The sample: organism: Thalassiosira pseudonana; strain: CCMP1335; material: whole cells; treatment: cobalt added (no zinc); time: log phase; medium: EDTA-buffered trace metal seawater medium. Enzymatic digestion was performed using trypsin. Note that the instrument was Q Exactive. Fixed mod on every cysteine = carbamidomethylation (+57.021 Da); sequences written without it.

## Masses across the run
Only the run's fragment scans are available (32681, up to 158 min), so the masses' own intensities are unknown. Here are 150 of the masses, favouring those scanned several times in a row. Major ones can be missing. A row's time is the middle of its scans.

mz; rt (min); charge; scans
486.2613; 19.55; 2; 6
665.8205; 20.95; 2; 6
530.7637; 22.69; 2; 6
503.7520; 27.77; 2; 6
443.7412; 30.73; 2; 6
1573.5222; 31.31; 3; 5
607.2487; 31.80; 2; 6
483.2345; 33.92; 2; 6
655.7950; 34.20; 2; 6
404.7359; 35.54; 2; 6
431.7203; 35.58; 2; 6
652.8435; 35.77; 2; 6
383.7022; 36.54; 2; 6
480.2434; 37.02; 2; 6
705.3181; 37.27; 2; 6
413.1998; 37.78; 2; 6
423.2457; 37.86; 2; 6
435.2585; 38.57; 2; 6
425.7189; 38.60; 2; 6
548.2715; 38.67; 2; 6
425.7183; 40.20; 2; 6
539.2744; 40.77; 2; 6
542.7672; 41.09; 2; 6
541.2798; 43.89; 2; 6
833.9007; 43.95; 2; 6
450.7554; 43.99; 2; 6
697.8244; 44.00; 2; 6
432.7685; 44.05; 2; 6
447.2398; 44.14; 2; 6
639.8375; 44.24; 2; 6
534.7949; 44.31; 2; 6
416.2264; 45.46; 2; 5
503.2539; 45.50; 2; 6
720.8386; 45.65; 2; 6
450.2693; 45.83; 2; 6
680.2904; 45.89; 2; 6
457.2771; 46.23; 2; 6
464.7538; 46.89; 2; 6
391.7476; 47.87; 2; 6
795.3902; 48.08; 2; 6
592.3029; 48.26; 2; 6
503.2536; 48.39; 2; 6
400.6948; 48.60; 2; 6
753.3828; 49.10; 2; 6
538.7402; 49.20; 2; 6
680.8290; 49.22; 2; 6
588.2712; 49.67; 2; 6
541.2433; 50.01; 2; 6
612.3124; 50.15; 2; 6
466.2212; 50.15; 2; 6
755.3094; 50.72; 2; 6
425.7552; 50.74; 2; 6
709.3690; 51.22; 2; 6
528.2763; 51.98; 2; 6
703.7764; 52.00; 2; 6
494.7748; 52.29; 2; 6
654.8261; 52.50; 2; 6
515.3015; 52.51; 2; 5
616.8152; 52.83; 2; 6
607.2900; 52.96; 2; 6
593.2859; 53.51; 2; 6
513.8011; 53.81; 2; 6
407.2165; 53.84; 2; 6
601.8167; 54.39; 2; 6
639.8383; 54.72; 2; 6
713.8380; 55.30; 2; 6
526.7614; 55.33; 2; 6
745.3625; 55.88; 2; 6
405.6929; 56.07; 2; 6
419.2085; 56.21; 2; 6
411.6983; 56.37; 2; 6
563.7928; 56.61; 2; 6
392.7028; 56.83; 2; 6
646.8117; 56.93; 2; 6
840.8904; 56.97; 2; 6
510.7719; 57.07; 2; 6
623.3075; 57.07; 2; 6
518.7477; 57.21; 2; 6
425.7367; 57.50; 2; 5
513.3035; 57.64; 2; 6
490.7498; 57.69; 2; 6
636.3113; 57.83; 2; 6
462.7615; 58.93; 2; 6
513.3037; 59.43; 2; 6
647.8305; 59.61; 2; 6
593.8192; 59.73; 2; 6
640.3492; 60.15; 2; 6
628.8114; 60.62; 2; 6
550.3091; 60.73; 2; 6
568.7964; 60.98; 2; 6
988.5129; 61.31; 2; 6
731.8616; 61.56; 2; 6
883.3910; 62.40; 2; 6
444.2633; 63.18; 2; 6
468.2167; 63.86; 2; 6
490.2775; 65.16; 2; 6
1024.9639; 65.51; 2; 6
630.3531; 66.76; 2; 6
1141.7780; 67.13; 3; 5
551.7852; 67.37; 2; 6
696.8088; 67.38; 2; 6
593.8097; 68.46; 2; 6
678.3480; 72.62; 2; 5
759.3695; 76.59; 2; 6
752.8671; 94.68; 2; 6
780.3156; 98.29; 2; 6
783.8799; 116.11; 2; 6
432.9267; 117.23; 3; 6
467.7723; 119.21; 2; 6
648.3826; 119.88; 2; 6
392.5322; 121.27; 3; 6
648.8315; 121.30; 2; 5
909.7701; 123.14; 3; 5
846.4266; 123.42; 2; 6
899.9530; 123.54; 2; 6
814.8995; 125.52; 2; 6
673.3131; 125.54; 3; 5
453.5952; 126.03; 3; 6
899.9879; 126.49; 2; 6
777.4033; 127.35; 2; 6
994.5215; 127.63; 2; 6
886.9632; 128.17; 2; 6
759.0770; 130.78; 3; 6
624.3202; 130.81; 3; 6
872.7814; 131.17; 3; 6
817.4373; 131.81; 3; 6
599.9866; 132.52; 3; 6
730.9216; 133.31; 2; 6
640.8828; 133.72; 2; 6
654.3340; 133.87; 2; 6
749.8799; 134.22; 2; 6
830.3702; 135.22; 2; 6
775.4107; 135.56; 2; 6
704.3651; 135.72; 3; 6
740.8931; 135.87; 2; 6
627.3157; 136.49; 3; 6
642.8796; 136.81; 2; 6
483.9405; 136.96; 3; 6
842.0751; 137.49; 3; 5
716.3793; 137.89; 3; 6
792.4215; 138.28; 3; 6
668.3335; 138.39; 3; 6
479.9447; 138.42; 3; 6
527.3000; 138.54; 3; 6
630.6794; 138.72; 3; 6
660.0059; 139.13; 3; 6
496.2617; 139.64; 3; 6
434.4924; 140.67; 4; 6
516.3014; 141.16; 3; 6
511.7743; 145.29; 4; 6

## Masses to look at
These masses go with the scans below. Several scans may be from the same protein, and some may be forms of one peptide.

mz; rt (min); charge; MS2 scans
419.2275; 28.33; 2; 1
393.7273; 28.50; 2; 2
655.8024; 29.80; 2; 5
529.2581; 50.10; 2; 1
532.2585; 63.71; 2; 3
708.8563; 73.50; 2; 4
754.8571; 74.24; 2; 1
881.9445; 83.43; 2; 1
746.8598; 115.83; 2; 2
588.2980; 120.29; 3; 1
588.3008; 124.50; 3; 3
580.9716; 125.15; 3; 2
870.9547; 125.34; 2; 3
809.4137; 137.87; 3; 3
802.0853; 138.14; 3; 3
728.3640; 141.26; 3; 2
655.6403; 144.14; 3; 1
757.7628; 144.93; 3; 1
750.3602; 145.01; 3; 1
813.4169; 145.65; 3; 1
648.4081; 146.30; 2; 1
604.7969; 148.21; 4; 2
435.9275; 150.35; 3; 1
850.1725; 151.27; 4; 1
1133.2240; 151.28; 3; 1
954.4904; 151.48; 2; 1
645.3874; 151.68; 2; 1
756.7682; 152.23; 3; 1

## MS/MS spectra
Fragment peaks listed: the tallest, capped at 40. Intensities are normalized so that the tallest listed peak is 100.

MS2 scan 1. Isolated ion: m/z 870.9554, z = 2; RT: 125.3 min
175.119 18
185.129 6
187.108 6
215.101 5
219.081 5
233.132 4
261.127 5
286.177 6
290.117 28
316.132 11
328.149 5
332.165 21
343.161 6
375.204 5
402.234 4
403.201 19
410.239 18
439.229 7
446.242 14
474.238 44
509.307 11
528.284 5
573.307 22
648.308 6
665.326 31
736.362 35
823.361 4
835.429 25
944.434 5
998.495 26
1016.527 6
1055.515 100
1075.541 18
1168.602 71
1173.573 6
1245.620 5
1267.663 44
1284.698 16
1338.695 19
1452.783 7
Ions assigned: y1 +R 175.119, y3 +TY 439.229, y5 +PE 665.326, y6 +A 736.362, y7 +V 835.429, y8 +Y 998.495, y9 +G 1055.515, y10 +L 1168.602, y11 +V 1267.663, y12 +A 1338.695, b3 +AAM[+15.9949] 290.117, b4 +L 403.201, b5 +A 474.238, b6 +V 573.307, b5-64 410.239, b6-64 509.307, a4 375.204, a5 446.242, internal-LA 185.129, internal-AM[+15.9949] 219.081, internal-M[+15.9949]L-28 233.132, internal-M[+15.9949]L 261.127, internal-PET 328.149, internal-AM[+15.9949]L 332.165
Peptide call: AAM[+15.9949]LAVLGYVAPETYR
Probability: 99%
Protein: Fucoxanthin-chlorophyll a-c binding protein, plastid (Lhcf11, B8BVI1, Thalassiosira pseudonana)

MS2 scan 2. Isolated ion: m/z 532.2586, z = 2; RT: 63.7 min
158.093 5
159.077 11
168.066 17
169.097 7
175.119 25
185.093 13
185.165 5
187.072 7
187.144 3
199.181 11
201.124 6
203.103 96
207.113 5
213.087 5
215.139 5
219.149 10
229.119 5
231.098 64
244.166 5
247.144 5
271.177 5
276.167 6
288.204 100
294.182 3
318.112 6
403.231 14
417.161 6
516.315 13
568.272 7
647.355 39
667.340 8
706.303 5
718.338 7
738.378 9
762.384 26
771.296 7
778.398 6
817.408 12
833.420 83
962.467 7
Ions assigned: y1 +R 175.119, y2 +L 288.204, y3 +D 403.231, y4 +I 516.315, y5 +M 647.355, y6 +D 762.384, y7 +A 833.420, y8 +E 962.467, b2 +TE 231.098, b4 +AD 417.161, y1-17 158.093, y2-17 271.177, b2-18 213.087, a2 203.103, internal-AD-28 159.077, internal-AD 187.072, internal-ID-28 201.124, internal-ID 229.119, internal-ADM 318.112
Peptide call: TEADMIDLR
Probability: 99%
Protein: Fucoxanthin chl a/c light-harvesting protein, major type (Lhcf10, B5YM25, Thalassiosira pseudonana)

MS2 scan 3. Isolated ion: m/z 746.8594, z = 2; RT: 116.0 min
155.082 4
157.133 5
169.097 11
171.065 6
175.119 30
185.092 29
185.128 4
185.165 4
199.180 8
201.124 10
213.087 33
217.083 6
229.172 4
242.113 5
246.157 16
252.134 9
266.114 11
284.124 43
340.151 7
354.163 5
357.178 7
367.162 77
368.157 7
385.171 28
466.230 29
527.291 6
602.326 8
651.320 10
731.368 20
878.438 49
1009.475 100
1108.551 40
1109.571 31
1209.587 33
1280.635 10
Ions assigned: y1 +R 175.119, y2 +A 246.157, y5 +LNE 602.326, y6 +E 731.368, y7 +F 878.438, y8 +M 1009.475, y9 +V 1108.551, y10 +T 1209.587, y11 +A 1280.635, b2 +DP 213.087, b3 +A 284.124, b4 +T 385.171, y6-18^2 357.178, b3-18 266.114, b4-18 367.162, b5-18 466.230, a2 185.092, internal-PA 169.097, internal-TV 201.124
Peptide call: DPATVMFELNEAR
Probability: 99%
Protein: Multifunctional fusion protein (rbcS, A0A8F0WFD7, Thalassiosira pseudonana)

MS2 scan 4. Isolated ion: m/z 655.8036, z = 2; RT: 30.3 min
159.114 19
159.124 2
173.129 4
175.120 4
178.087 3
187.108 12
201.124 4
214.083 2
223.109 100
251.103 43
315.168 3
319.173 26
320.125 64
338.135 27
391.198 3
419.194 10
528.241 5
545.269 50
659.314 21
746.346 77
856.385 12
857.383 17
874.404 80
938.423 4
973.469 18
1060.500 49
Ions assigned: y1 +R 175.120, y3 +GS 319.173, y5 +PE 545.269, y6 +N 659.314, y7 +S 746.346, y8 +Q 874.404, y9 +V 973.469, y10 +S 1060.500, b2 +SY 251.103, b3 +S 338.135, y5-17 528.241, y8-18 856.385, y8-17 857.383, b3-18 320.125, b4-18 419.194, a2 223.109, internal-SV-28 159.114, internal-SV 187.108, internal-SVQ 315.168
Peptide call: SYSVQSNPEGSR
Probability: 99%
Protein: Multifunctional fusion protein (rbcS, A0A8F0WFD7, Thalassiosira pseudonana)

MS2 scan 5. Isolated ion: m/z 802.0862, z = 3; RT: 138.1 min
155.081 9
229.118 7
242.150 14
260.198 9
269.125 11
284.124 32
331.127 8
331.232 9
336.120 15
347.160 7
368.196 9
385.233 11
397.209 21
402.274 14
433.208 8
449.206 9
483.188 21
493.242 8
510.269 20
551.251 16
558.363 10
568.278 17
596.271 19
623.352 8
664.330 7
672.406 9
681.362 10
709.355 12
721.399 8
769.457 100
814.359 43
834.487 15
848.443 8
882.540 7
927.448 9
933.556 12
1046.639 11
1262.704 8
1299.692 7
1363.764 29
Ions assigned: y2 +IK 260.198, y3 +A 331.232, y4 +A 402.274, y6 +GV 558.363, y7 +N 672.406, y8 +P 769.457, y8^2 385.233, y9 +I 882.540, y13 1299.692, y17^2 848.443, b4 483.188, b5 +L 596.271, b6 +I 709.355, a5 568.278, a6 681.362, internal-VAA 242.150, internal-PNG 269.125, internal-PGE 284.124, internal-TND 331.127, internal-GYD 336.120, internal-PNGV 368.196, internal-IPGE 397.209, internal-GYDL 449.206, internal-PNGVAA 510.269
Peptide call: FGYDLIPGELSTNDIPNGVAAIK
Probability: 99%
Protein: Fucoxanthin-chlorophyll a-c binding protein, plastid (Lhcf11, B8BVI1, Thalassiosira pseudonana)

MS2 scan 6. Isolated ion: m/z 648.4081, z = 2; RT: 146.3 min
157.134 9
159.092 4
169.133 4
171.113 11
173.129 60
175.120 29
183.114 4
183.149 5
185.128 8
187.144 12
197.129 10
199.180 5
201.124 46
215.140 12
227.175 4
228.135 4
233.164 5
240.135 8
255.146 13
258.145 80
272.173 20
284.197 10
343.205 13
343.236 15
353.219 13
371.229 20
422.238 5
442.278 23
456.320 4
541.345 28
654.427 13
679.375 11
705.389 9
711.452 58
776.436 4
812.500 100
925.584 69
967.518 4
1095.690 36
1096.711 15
Ions assigned: y1 +R 175.120, y2 +P 272.173, y3 +A 343.205, y4 +V 442.278, y5 +V 541.345, y6 +L 654.427, y7 +G 711.452, y8 +T 812.500, y9 +L 925.584, y11 +GL 1095.690, b2 +SL 201.124, b3 +G 258.145, b4 +L 371.229, y2-17 255.146, b2-18 183.114, b3-18 240.135, b4-18 353.219, a2 173.129, a4 343.236, internal-LG 171.113, internal-LT-28 187.144, internal-LT-18 197.129, internal-LL-28 199.180, internal-LT 215.140, internal-LL 227.175, internal-LGL 284.197
Peptide call: SLGLLTGLVVAPR
Probability: 99%
Protein: Cytochrome b561 bacterial/Ni-hydrogenase domain-containing protein (THAPSDRAFT_9405, B8CB86, Thalassiosira pseudonana)

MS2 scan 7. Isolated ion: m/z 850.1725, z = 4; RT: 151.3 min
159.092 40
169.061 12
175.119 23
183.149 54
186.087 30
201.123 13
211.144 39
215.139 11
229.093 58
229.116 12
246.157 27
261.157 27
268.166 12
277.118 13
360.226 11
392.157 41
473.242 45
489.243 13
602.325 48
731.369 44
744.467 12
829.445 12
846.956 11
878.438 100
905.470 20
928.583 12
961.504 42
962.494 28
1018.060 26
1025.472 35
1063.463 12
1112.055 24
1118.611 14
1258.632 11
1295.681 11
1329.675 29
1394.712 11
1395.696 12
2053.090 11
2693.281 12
Against scan 3, this peptide measures about 1904.96 Da heavier. Recurring here: that scan's y1, y2, y5, y6 and y7.
Ions assigned: y1 +R 175.119, y2 +A 246.157, y4 +NE 489.243, y5 +L 602.325, y6 +E 731.369, y7 +F 878.438, y8 +M[+15.9949] 1025.472, b2 +NN 229.093, b3 +Y 392.157, b8 1063.463, y12-64 1329.675, internal-LP-28 183.149, internal-TV 201.123, internal-LP 211.144, internal-GLP 268.166, internal-FE 277.118, internal-PLFD 473.242, imm W 159.092
Peptide call: NNYWELWGLPLFDIKDPATVM[+15.9949]FELNEAR
Probability: 90%
Protein: Multifunctional fusion protein (rbcS, A0A8F0WFD7, Thalassiosira pseudonana)

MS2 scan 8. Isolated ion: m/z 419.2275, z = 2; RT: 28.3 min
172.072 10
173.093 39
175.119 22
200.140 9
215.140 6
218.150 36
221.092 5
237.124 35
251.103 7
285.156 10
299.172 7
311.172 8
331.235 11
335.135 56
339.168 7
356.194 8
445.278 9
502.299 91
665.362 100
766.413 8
Ions assigned: y2 +AK 218.150, y3 +I 331.235, y4 +N 445.278, y5 +G 502.299, y6 +Y 665.362, y7 +T 766.413, b2 +AT 173.093, y2-18 200.140, internal-GN 172.072, internal-YG 221.092, internal-GNI 285.156, internal-NIA 299.172, internal-YGN 335.135, internal-GNIA 356.194
Peptide call: ATYGNIAK
Probability: 99%
Protein: Cytochrome b561 bacterial/Ni-hydrogenase domain-containing protein (THAPSDRAFT_9405, B8CB86, Thalassiosira pseudonana)

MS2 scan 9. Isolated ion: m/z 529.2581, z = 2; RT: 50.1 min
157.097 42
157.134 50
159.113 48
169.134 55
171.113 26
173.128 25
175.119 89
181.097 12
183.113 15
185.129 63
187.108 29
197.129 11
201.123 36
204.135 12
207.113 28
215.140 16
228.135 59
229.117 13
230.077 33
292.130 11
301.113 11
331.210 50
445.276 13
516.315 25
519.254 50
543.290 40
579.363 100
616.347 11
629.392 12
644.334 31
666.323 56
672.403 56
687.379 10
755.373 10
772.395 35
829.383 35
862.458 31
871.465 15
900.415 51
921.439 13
Ions assigned: no ion series assigned
Peptide call: no confident match

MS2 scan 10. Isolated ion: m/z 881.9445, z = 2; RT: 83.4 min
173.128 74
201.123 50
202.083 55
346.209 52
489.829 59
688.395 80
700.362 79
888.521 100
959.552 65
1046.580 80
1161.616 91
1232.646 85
Ions assigned: y4 346.209, y8 688.395, y10 +SI 888.521, y11 +A 959.552, y12 +S 1046.580, y13 +D 1161.616, y14 +A 1232.646, b2 +SL 201.123, a2 173.128, internal-SN 202.083
Peptide call: SLSNEADSASIAGTIAGAK
Probability: 90%
Protein: fructose-bisphosphate aldolase (THAPSDRAFT_270396, B8C0L7, Thalassiosira pseudonana)

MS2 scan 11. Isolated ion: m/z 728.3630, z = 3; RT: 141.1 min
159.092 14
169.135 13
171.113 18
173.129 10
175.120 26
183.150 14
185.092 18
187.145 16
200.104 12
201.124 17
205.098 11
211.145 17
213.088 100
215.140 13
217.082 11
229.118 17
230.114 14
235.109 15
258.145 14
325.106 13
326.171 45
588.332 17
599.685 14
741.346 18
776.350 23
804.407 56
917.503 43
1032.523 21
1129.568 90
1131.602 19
Ions assigned: y5 588.332, y7 +TD 804.407, y8 +L 917.503, y9 +D 1032.523, y10 +P 1129.568, b2 +LT 215.140, y2-18 258.145, b3-17 326.171, b7-18 776.350, a2 187.145, internal-LP-28 183.150, internal-PD-28 185.092, internal-AQ 200.104, internal-DL-28 201.124, internal-LP 211.145, internal-PD 213.088, internal-TD 217.082, internal-DL 229.118, internal-TQ 230.114, internal-FS 235.109
Peptide call: LTQGCFSFLPDLTDAQIEK
Probability: 90%
Protein: Multifunctional fusion protein (rbcS, A0A8F0WFD7, Thalassiosira pseudonana)

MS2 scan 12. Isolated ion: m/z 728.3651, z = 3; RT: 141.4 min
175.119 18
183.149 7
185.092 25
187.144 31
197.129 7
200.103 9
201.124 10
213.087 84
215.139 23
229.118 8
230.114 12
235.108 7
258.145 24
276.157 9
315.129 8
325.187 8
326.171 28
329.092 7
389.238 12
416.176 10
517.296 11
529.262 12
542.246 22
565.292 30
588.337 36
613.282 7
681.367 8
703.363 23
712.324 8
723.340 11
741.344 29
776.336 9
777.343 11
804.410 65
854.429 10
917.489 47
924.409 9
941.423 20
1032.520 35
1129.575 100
The same precursor as scan 11 and at about the same time. Recurring here: scan 11's b2, y5, y7, y8, y9 and y10.
Ions assigned: y2 +EK 276.157, y3 +I 389.238, y4 +Q 517.296, y5 +A 588.337, y6 +D 703.363, y7 +T 804.410, y8 +L 917.489, y9 +D 1032.520, y10 +P 1129.575, y10^2 565.292, b2 +LT 215.139, b8 941.423, y2-18 258.145, b2-18 197.129, b3-18 325.187, b3-17 326.171, b5-18 542.246, b7-18 776.336, a2 187.144, internal-PD-28 185.092, internal-AQ 200.103, internal-DL-28 201.124, internal-PD 213.087, internal-DL 229.118, internal-TQ 230.114, internal-FS 235.108, internal-DAQ 315.129, internal-TDAQ 416.176, internal-PDLTDA 613.282
Peptide call: LTQGCFSFLPDLTDAQIEK
Probability: 99%
Protein: Multifunctional fusion protein (rbcS, A0A8F0WFD7, Thalassiosira pseudonana)

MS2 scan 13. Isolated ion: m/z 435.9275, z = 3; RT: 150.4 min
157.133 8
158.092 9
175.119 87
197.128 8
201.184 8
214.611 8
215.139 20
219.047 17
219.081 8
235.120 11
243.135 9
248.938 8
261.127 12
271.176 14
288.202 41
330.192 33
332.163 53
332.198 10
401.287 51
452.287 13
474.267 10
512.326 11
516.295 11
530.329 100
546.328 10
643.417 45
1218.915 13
Ions assigned: y1 +R 175.119, y2 +I 288.202, y3 +L 401.287, y4 +E 530.329, y5 +L 643.417, b3 +LAM[+15.9949] 332.163, y1-17 158.092, y2-17 271.176, b5-64 452.287, a2 157.133, internal-LE-28 215.139, internal-AM[+15.9949] 219.081, internal-LE 243.135, internal-M[+15.9949]L 261.127, internal-LAF 332.198
Peptide call: LAM[+15.9949]LAFLELIR
Probability: 99%
Protein: Fucoxanthin-chlorophyll a-c binding protein, plastid (Lhcf11, B8BVI1, Thalassiosira pseudonana)

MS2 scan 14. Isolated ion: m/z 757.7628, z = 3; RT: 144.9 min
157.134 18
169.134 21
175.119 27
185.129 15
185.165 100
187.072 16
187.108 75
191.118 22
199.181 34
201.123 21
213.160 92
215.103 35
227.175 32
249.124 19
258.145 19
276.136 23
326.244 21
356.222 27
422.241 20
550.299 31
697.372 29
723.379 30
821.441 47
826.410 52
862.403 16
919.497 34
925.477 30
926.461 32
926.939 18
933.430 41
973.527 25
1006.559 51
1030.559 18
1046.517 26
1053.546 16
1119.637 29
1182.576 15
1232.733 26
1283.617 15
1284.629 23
Ions assigned: y7 821.441, y9 +GK 1006.559, y10 +I 1119.637, y11 +L 1232.733, y18^2 973.527, b2 +VL 213.160, b3 +L 326.244, b9 926.461, a2 185.165, internal-EIL 356.222
Peptide call: VLLANNDGEILIGKPYLDSVK
Probability: 90%
Protein: Large ribosomal subunit protein bL21c (rpl21, A0T0V6, Thalassiosira pseudonana)
Probably mixed in: DVFTGIGAEVTEQVEFGAFQK [z=3] - b2 215.103, y3 422.241, y5 550.299, y6 697.372, y7 826.410, y8 925.477, y10 1182.576

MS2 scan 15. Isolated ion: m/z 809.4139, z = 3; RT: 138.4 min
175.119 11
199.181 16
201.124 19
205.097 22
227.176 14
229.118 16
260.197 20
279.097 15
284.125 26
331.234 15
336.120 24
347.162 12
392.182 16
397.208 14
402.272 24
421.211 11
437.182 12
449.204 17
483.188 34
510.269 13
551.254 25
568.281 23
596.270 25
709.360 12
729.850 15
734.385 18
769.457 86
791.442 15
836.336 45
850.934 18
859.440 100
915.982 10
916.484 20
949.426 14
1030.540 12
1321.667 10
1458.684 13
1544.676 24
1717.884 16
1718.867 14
Against scan 5, this peptide measures about 21.98 Da heavier. Recurring here: scan 5's b4, b5, b6, y2, y3, y4 and y8. Shifted by that mass, divided by the ion's charge: scan 5's y13 to 1321.667, y17^2 to 859.440.
Ions assigned: y2 +IK 260.197, y3 +A 331.234, y4 +A 402.272, y8 769.457, y13 1321.667, y17 1717.884, y17^2 859.440, y18^2 +I 915.982, b2 +FG 205.097, b4 +YD 483.188, b5 +L 596.270, b6 +I 709.360, b14 1544.676, y17-17^2 850.934, internal-LI-28 199.181, internal-LS 201.124, internal-LI 227.176, internal-DL 229.118, internal-YD 279.097, internal-PGE 284.125, internal-GYD 336.120, internal-YDL 392.182, internal-IPGE 397.208, internal-GYDL 449.204, internal-PNGVAA 510.269, y18^2 isotope 916.484
Peptide call: FGYDLIPGELSTNDIPNGVAAIK + a sodium ion in place of a proton (+21.982 Da) (site open)
Probability: 90%
Protein: Fucoxanthin-chlorophyll a-c binding protein, plastid (Lhcf11, B8BVI1, Thalassiosira pseudonana)

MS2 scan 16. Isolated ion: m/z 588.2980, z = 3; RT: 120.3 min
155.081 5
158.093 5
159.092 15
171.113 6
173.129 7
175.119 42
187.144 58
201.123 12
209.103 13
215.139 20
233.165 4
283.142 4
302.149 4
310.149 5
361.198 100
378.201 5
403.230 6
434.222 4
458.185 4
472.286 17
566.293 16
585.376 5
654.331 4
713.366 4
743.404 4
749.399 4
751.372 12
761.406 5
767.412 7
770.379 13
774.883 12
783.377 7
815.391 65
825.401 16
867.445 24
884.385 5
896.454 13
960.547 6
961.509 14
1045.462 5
Ions assigned: y1 +R 175.119, y3 +LD 403.230, y4 +Y 566.293, y5 +F 713.366, y6 +G 770.379, y7 +P 867.445, y7^2 434.222, y13^2 774.883, y14^2 +T 825.401, b2 +IT 215.139, b7 767.412, b8 +E 896.454, y1-17 158.093, b7-18 749.399, a2 187.144, internal-PG 155.081, internal-PAN 283.142, internal-PGF 302.149
Peptide call: ITNRPANEPGFYLDR
Probability: 99%
Protein: Multifunctional fusion protein (rbcS, A0A8F0WFD7, Thalassiosira pseudonana)

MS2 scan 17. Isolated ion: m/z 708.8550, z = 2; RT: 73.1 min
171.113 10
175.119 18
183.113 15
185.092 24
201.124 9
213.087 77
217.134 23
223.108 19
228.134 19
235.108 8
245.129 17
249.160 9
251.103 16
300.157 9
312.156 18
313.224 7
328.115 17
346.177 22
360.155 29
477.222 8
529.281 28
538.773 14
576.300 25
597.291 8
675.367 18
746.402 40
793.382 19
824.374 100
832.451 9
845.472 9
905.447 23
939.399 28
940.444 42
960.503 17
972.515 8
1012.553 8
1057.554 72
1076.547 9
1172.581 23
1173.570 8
Ions assigned: y5 576.300, y6 +V 675.367, y7 +A 746.402, y8 +V 845.472, y9 +D 960.503, y10 +P 1057.554, y10^2 529.281, y11 +D 1172.581, b2 +FP 245.129, b3 +D 360.155, a2 217.134, internal-PDV 312.156, internal-DPD 328.115
Peptide call: FPDPDVAVNDTVK
Probability: 99%
Protein: 40S ribosomal protein S4 (RS4, B8BVV7, Thalassiosira pseudonana)

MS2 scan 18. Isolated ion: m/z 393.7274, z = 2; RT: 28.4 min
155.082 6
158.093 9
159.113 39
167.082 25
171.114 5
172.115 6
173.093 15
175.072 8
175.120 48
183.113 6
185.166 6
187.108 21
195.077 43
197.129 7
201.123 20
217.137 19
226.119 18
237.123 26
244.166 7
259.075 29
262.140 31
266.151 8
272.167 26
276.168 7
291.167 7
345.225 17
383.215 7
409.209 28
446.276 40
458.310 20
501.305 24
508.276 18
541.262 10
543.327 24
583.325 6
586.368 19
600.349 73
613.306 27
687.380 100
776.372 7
Ions assigned: y1 +R 175.120, y2 +T 276.168, y4 +GL 446.276, y5 +P 543.327, y5^2 272.167, y6 +G 600.349, y7 +S 687.380, b2 +VS 187.108, y1-17 158.093, y6-17 583.325, b3-18 226.119, a2 159.113, internal-GP 155.082, internal-GL 171.114
Peptide call: VSGPGLTR
Probability: 99%
Protein: Mitochondrial import inner membrane translocase subunit TIM22 (THAPSDRAFT_20945, B8BRM2, Thalassiosira pseudonana)

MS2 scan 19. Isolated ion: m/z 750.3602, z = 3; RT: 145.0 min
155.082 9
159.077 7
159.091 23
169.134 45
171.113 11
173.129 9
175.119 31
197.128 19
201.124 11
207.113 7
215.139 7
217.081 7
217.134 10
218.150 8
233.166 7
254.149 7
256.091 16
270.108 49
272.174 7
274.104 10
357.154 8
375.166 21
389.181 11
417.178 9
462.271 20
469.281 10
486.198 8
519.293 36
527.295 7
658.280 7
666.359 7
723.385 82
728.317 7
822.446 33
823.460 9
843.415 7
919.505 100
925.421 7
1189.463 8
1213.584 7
Ions assigned: y2 +AK 218.150, y4 +PF 462.271, y5 +G 519.293, y6 +F 666.359, y7 +G 723.385, y8 +V 822.446, y9 +P 919.505, b3 +EGS 274.104, y2-17 201.124, b3-18 256.091, a2 159.077, internal-PG 155.082, internal-PV-28 169.134, internal-PV 197.128, internal-PVG 254.149, internal-PGD 270.108, internal-GSFP 389.181, internal-FPGD 417.178
Peptide call: EGSFPGDFSATSFPVGFGPFAK
Probability: 90%
Protein: Fucoxanthin chl a/c light-harvesting protein, major type (Lhcf10, B5YM25, Thalassiosira pseudonana)

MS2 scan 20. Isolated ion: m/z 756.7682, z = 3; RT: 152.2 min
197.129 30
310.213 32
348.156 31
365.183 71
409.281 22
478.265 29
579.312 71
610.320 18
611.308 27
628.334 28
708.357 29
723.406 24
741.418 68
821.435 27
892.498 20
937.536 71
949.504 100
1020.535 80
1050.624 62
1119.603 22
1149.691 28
Ions assigned: y2 +W[+31.9898]K 365.183, y3 +L 478.265, y4 +T 579.312, y5 +E 708.357, y6 +L 821.435, y8 +GA 949.504, y9 +A 1020.535, y10 +V 1119.603, b6 628.334, b7 +I 741.418, b9 +PV 937.536, b10 +L 1050.624, b11 +V 1149.691, y2-17 348.156, b6-18 610.320, b6-17 611.308, b7-18 723.406, internal-PV 197.129, internal-IPV 310.213, internal-PVLV 409.281
Peptide call: IGTENLIPVLVVAGALETLW[+31.9898]K
Probability: 90%
Protein: Fucoxanthin chl a/c light-harvesting protein, major type (Lhcf10, B5YM25, Thalassiosira pseudonana)

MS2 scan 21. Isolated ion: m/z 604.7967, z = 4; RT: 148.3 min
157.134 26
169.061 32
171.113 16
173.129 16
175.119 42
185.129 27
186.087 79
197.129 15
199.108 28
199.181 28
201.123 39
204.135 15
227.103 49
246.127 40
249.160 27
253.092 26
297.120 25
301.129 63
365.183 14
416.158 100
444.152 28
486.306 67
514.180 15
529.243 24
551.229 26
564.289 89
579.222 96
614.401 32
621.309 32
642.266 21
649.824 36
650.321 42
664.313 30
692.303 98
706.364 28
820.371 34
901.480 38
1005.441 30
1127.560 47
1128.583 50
Ions assigned: y4 486.306, y5 +K 614.401, y8 +GDD 901.480, y10 +PE 1127.560, y10^2 564.289, y11^2 +N 621.309, y12^2 +G 649.824, y13^2 +I 706.364, b2 +YH 301.129, b3 +D 416.158, b4 +Y 579.222, b5 +L 692.303, b6 +Q 820.371, b8 +GQ 1005.441, a4 551.229, a5 664.313, internal-IG 171.113, internal-QG 186.087, internal-PE-28 199.108, internal-PE 227.103, internal-HD 253.092, internal-PEGDD 514.180, internal-HDYL 529.243, y12^2 isotope 650.321
Peptide call: YHDYLQGQIGNPEGDDKPNKK
Probability: 99%
Protein: fructose-bisphosphate aldolase (THAPSDRAFT_270396, B8C0L7, Thalassiosira pseudonana)

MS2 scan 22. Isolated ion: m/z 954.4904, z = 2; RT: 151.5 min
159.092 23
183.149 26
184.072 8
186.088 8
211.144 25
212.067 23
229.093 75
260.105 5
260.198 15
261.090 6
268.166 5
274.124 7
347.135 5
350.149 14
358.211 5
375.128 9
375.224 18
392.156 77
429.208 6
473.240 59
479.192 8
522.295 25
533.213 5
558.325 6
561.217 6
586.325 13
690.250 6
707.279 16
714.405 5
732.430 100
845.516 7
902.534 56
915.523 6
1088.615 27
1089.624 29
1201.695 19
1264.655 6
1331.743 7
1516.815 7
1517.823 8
Ions assigned: y2 +IK 260.198, y3 +D 375.224, y4 +F 522.295, y6 +PL 732.430, y7 +L 845.516, y8 +G 902.534, y9 +W 1088.615, y10 +L 1201.695, y12 +WE 1516.815, b2 +NN 229.093, b3 +Y 392.156, b5 +WE 707.279, b2-17 212.067, b3-17 375.128, b5-17 690.250, internal-LP-28 183.149, internal-LP 211.144, internal-GLP 268.166, internal-YW 350.149, internal-PLF 358.211, internal-PLFD 473.240, internal-YWE 479.192, internal-PLFDI 586.325, imm W 159.092, y9 isotope 1089.624, y12 isotope 1517.823
Peptide call: NNYWELWGLPLFDIK
Probability: 99%
Protein: Multifunctional fusion protein (rbcS, A0A8F0WFD7, Thalassiosira pseudonana)

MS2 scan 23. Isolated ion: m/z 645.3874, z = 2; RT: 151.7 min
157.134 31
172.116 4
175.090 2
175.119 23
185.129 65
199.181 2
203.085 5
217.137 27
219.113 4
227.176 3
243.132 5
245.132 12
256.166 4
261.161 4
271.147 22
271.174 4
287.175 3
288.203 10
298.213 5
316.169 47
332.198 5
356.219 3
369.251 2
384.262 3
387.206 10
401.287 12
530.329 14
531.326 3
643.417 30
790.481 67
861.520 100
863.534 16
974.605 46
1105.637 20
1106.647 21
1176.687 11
Compared with scan 13, this peptide measures about 16.00 Da lighter. Recurring here: scan 13's y1, y2, y3, y4 and y5. Moved by the same mass: that scan's b3 to 316.169.
Ions assigned: y1 +R 175.119, y2 +I 288.203, y3 +L 401.287, y4 +E 530.329, y5 +L 643.417, y6 +F 790.481, y7 +A 861.520, y8 +L 974.605, y9 +M 1105.637, y10 +A 1176.687, b2 +LA 185.129, b3 +M 316.169, y2-17 271.174, y3-17 384.262, a2 157.134, internal-AM-28 175.090, internal-LI-28 199.181, internal-AM 203.085, internal-ML-28 217.137, internal-AF 219.113, internal-LI 227.176, internal-LE 243.132, internal-ML 245.132, internal-FL 261.161, internal-LAF 332.198, internal-LEL 356.219, internal-AMLA 387.206, y9 isotope 1106.647
Peptide call: LAMLAFLELIR
Probability: 99%
Protein: Fucoxanthin-chlorophyll a-c binding protein, plastid (Lhcf11, B8BVI1, Thalassiosira pseudonana)

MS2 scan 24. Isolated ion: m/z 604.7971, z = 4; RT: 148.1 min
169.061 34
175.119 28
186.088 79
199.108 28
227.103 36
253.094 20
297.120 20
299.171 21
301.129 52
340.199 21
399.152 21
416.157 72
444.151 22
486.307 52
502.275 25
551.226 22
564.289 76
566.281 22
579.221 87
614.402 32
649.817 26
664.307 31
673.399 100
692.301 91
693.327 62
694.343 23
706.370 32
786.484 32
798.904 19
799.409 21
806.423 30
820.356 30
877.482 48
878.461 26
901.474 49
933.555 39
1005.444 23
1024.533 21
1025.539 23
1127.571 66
The same precursor as scan 21 and at about the same time. Recurring here: that scan's b8, y4, y5, y8, y10, y10^2, y12^2 and y13^2.
Ions assigned: y4 486.307, y5 +K 614.402, y8 +GDD 901.474, y10 +PE 1127.571, y10^2 564.289, y12^2 +GN 649.817, y13^2 +I 706.370, y15^2 +GQ 798.904, b2 +YH 301.129, b3 +D 416.157, b4 +Y 579.221, b5 +L 692.301, b6 +Q 820.356, b8 +GQ 1005.444, a4 551.226, a5 664.307, internal-QG 186.088, internal-PE-28 199.108, internal-PE 227.103, internal-HD 253.094, internal-LQG 299.171, internal-KPN 340.199, internal-PEGD 399.152, y15^2 isotope 799.409
Peptide call: YHDYLQGQIGNPEGDDKPNKK
Probability: 99%
Protein: fructose-bisphosphate aldolase (THAPSDRAFT_270396, B8C0L7, Thalassiosira pseudonana)

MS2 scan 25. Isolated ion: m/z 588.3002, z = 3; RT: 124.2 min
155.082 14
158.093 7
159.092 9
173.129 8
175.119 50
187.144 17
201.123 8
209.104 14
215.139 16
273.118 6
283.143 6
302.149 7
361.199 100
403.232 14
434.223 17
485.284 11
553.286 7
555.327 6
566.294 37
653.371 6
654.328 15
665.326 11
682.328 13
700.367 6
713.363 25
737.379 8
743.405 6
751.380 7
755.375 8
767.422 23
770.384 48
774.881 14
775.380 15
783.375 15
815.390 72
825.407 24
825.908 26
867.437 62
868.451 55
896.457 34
The same precursor as scan 16, but 4 min later. Shared peaks include scan 16's y3, y4, y5, y6, y7, y7^2, y13^2 and y14^2.
Ions assigned: y1 +R 175.119, y3 +LD 403.232, y4 +Y 566.294, y5 +F 713.363, y6 +G 770.384, y7 +P 867.437, y7^2 434.223, y13^2 774.881, y14^2 +T 825.407, b2 +IT 215.139, b4 +NR 485.284, b6 +PA 653.371, b7 +N 767.422, b8 +E 896.457, b13^2 737.379, y1-17 158.093, y2-17 273.118, a2 187.144, internal-PG 155.082, internal-PGF 302.149, y13^2 isotope 775.380, y14^2 isotope 825.908
Peptide call: ITNRPANEPGFYLDR
Probability: 99%
Protein: Multifunctional fusion protein (rbcS, A0A8F0WFD7, Thalassiosira pseudonana)

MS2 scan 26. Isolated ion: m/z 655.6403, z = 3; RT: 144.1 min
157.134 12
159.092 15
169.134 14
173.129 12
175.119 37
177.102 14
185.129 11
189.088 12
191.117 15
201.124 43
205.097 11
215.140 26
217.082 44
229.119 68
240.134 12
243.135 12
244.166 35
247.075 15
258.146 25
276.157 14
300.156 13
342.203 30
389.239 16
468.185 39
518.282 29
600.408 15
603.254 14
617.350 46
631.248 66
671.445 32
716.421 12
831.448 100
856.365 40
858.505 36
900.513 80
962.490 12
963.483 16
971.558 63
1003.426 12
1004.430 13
Ions assigned: y2 +EK 276.157, y3 +L 389.239, y4 +E 518.282, y5 +V 617.350, y6 +V 716.421, y7 +D 831.448, y8 +M 962.490, b2 +TD 217.082, b4 +HN 468.185, b5 +Y 631.248, b8 +PAG 856.365, b9 +F 1003.426, y2-18 258.146, a2 189.088, a5 603.254, internal-GF-28 177.102, internal-VE-28 201.124, internal-GF 205.097, internal-EL-28 215.140, internal-VE 229.119, internal-EL 243.135, internal-MD 247.075, internal-VEL 342.203, b9 isotope 1004.430
Peptide call: TDHNYPAGFMDVVELEK
Probability: 99%
Protein: 40S ribosomal protein S4 (RS4, B8BVV7, Thalassiosira pseudonana)

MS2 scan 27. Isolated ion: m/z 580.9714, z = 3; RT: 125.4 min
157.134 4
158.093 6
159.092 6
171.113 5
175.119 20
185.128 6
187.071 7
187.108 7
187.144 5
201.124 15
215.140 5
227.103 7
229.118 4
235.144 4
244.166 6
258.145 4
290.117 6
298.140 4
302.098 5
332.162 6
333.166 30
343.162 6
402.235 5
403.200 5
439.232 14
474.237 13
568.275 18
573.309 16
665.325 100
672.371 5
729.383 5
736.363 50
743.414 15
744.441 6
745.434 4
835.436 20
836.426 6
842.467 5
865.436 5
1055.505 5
The same neutral mass as scan 1, in a different charge state and at about the same time. Shared peaks include that scan's b5, b6, y1, y3, y5, y6, y7 and y9.
Ions assigned: y1 +R 175.119, y3 +TY 439.232, y4 +E 568.275, y5 +P 665.325, y5^2 333.166, y6 +A 736.363, y7 +V 835.436, y9 +GY 1055.505, b3 +AAM[+15.9949] 290.117, b4 +L 403.200, b5 +A 474.237, b6 +V 573.309, b8 +LG 743.414, y1-17 158.093, internal-LA-28 157.134, internal-AV 171.113, internal-LA 185.128, internal-PE 227.103, internal-APE 298.140, internal-AM[+15.9949]L 332.162
Peptide call: AAM[+15.9949]LAVLGYVAPETYR
Probability: 99%
Protein: Fucoxanthin-chlorophyll a-c binding protein, plastid (Lhcf11, B8BVI1, Thalassiosira pseudonana)

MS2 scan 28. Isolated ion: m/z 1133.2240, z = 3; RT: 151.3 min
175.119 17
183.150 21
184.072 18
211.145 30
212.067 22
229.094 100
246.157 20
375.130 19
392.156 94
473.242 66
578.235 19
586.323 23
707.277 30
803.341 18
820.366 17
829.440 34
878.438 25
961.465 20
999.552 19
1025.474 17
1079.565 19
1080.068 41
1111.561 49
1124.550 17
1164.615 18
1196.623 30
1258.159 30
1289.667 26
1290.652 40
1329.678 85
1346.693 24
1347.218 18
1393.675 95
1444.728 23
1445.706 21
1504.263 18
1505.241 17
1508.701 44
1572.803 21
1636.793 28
The same neutral mass as scan 7, in a different charge state and at about the same time. The peaks in common include that scan's b2, b3, y1, y2, y7 and y8.
Ions assigned: y1 +R 175.119, y2 +A 246.157, y7 878.438, y8 +M[+15.9949] 1025.474, y9 +V 1124.550, y12 +PAT 1393.675, y13 +D 1508.701, y14 +K 1636.793, y19^2 1111.561, y21^2 +GL 1196.623, y22^2 +W 1289.667, b2 +NN 229.094, b3 +Y 392.156, b4 +W 578.235, b5 +E 707.277, b6 +L 820.366, y12-64 1329.678, y14-64 1572.803, y19-64^2 1079.565, y21-64^2 1164.615, b2-17 212.067, b3-17 375.130, b6-17 803.341, internal-LP-28 183.150, internal-LP 211.145, internal-PLFD 473.242, internal-PLFDI 586.323, y19-64^2 isotope 1080.068
Peptide call: NNYWELWGLPLFDIKDPATVM[+15.9949]FELNEAR
Probability: 99%
Protein: Multifunctional fusion protein (rbcS, A0A8F0WFD7, Thalassiosira pseudonana)

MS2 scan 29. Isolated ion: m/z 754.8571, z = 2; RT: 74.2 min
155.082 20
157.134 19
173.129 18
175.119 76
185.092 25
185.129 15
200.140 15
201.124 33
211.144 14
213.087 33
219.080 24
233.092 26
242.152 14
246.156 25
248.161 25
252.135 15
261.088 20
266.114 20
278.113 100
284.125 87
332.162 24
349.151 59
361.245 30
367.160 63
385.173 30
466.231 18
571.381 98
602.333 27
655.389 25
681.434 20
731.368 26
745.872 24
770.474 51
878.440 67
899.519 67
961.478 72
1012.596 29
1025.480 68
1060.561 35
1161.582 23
Relative to scan 3, the neutral mass is about 16.00 Da heavier. Recurring here: scan 3's b2, b3, b4, y1, y2, y5, y6 and y7. Shifted by that mass: scan 3's y8 to 1025.480.
Ions assigned: y1 +R 175.119, y2 +A 246.156, y5 +LNE 602.333, y6 +E 731.368, y7 +F 878.440, y8 +M[+15.9949] 1025.480, b2 +DP 213.087, b3 +A 284.125, b4 +T 385.173, y8-64 961.478, b3-18 266.114, b4-18 367.160, b5-18 466.231, a2 185.092
Peptide call: DPATVM[+15.9949]FELNEAR
Probability: 99%
Protein: Multifunctional fusion protein (rbcS, A0A8F0WFD7, Thalassiosira pseudonana)

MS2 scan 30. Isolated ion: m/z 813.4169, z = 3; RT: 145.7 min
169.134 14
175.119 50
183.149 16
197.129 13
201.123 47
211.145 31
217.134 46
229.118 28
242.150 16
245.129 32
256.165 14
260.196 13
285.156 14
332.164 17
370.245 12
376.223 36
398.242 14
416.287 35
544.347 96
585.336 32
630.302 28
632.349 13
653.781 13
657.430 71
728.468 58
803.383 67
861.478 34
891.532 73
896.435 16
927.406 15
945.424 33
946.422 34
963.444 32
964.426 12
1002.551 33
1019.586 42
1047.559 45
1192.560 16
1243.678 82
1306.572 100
Ions assigned: y2 +IK 260.196, y4 +GV 416.287, y6 +GA 544.347, y7 +I 657.430, y8 +A 728.468, y9 +Y 891.532, y10 +Q 1019.586, b10 963.444, b13 +VED 1306.572, b13^2 653.781, y10-17 1002.551, b10-18 945.424, internal-VE-28 201.123, internal-VE 229.118, internal-IQ 242.150, internal-GAGV 285.156, b10-18 isotope 946.422
Peptide call: FVFHGGSGSSVEDIQYAIGAGVIK
Probability: 90%
Protein: fructose-bisphosphate aldolase (THAPSDRAFT_270396, B8C0L7, Thalassiosira pseudonana)

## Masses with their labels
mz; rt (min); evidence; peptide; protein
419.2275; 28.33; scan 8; ATYGNIAK; Cytochrome b561 bacterial/Ni-hydrogenase domain-containing protein (B8CB86)
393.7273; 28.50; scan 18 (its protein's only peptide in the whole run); VSGPGLTR; Mitochondrial import inner membrane translocase subunit TIM22 (B8BRM2) (rests on one peptide)
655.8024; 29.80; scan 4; SYSVQSNPEGSR; rbcS
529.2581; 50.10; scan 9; unknown; -
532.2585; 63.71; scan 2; TEADMIDLR; Lhcf10
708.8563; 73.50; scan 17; FPDPDVAVNDTVK; RS4
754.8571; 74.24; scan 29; DPATVM[+15.9949]FELNEAR; rbcS
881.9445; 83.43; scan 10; SLSNEADSASIAGTIAGAK; fructose-bisphosphate aldolase (B8C0L7)
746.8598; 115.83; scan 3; DPATVMFELNEAR; rbcS
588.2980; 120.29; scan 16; ITNRPANEPGFYLDR; rbcS
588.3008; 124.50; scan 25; ITNRPANEPGFYLDR; rbcS
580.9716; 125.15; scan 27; AAM[+15.9949]LAVLGYVAPETYR; Lhcf11
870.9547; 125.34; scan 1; AAM[+15.9949]LAVLGYVAPETYR; Lhcf11
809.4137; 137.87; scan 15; FGYDLIPGELSTNDIPNGVAAIK with a sodium ion in place of a proton (+21.982 Da); the site is not settled; Lhcf11
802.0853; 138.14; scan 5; FGYDLIPGELSTNDIPNGVAAIK; Lhcf11
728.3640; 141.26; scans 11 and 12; LTQGCFSFLPDLTDAQIEK; rbcS
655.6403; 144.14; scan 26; TDHNYPAGFMDVVELEK; RS4
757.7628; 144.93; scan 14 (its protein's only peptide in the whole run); VLLANNDGEILIGKPYLDSVK; rpl21 (rests on one peptide)
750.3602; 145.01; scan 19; EGSFPGDFSATSFPVGFGPFAK; Lhcf10
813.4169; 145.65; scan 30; FVFHGGSGSSVEDIQYAIGAGVIK; fructose-bisphosphate aldolase (B8C0L7)
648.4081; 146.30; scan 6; SLGLLTGLVVAPR; Cytochrome b561 bacterial/Ni-hydrogenase domain-containing protein (B8CB86)
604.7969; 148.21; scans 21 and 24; YHDYLQGQIGNPEGDDKPNKK; fructose-bisphosphate aldolase (B8C0L7)
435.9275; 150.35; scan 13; LAM[+15.9949]LAFLELIR; Lhcf11
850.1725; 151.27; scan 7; NNYWELWGLPLFDIKDPATVM[+15.9949]FELNEAR; rbcS
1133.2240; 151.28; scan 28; NNYWELWGLPLFDIKDPATVM[+15.9949]FELNEAR; rbcS
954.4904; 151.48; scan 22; NNYWELWGLPLFDIK; rbcS
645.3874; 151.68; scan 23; LAMLAFLELIR; Lhcf11
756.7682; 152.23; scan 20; IGTENLIPVLVVAGALETLW[+31.9898]K; Lhcf10

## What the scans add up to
- Scans 1, 5, 13, 15, 23 and 27: 3 peptides of Fucoxanthin-chlorophyll a-c binding protein, plastid (Lhcf11, B8BVI1, Thalassiosira pseudonana). These scans cover residues 72-110 and 160-170 of its 196 residues.
- Scans 2, 19 and 20: 3 peptides of Fucoxanthin chl a/c light-harvesting protein, major type (Lhcf10, B5YM25, Thalassiosira pseudonana). These scans cover residues 106-126 and 129-159 of its 201 residues.
- Scans 3, 4, 7, 11, 12, 16, 22, 25, 28 and 29: 6 peptides of Multifunctional fusion protein (rbcS, A0A8F0WFD7, Thalassiosira pseudonana). These scans cover residues 4-22, 46-73, 100-114 and 128-139 of its 140 residues.
- Scans 6 and 8: 2 peptides of Cytochrome b561 bacterial/Ni-hydrogenase domain-containing protein (THAPSDRAFT_9405, B8CB86, Thalassiosira pseudonana). These scans cover residues 49-61 and 135-142 of its 188 residues.
- Scans 10, 21, 24 and 30: 3 peptides of fructose-bisphosphate aldolase (THAPSDRAFT_270396, B8C0L7, Thalassiosira pseudonana). These scans cover residues 112-130, 302-325 and 347-367 of its 400 residues.
- Scans 17 and 26: 2 peptides of 40S ribosomal protein S4 (RS4, B8BVV7, Thalassiosira pseudonana). These scans cover residues 78-94 and 149-161 of its 261 residues.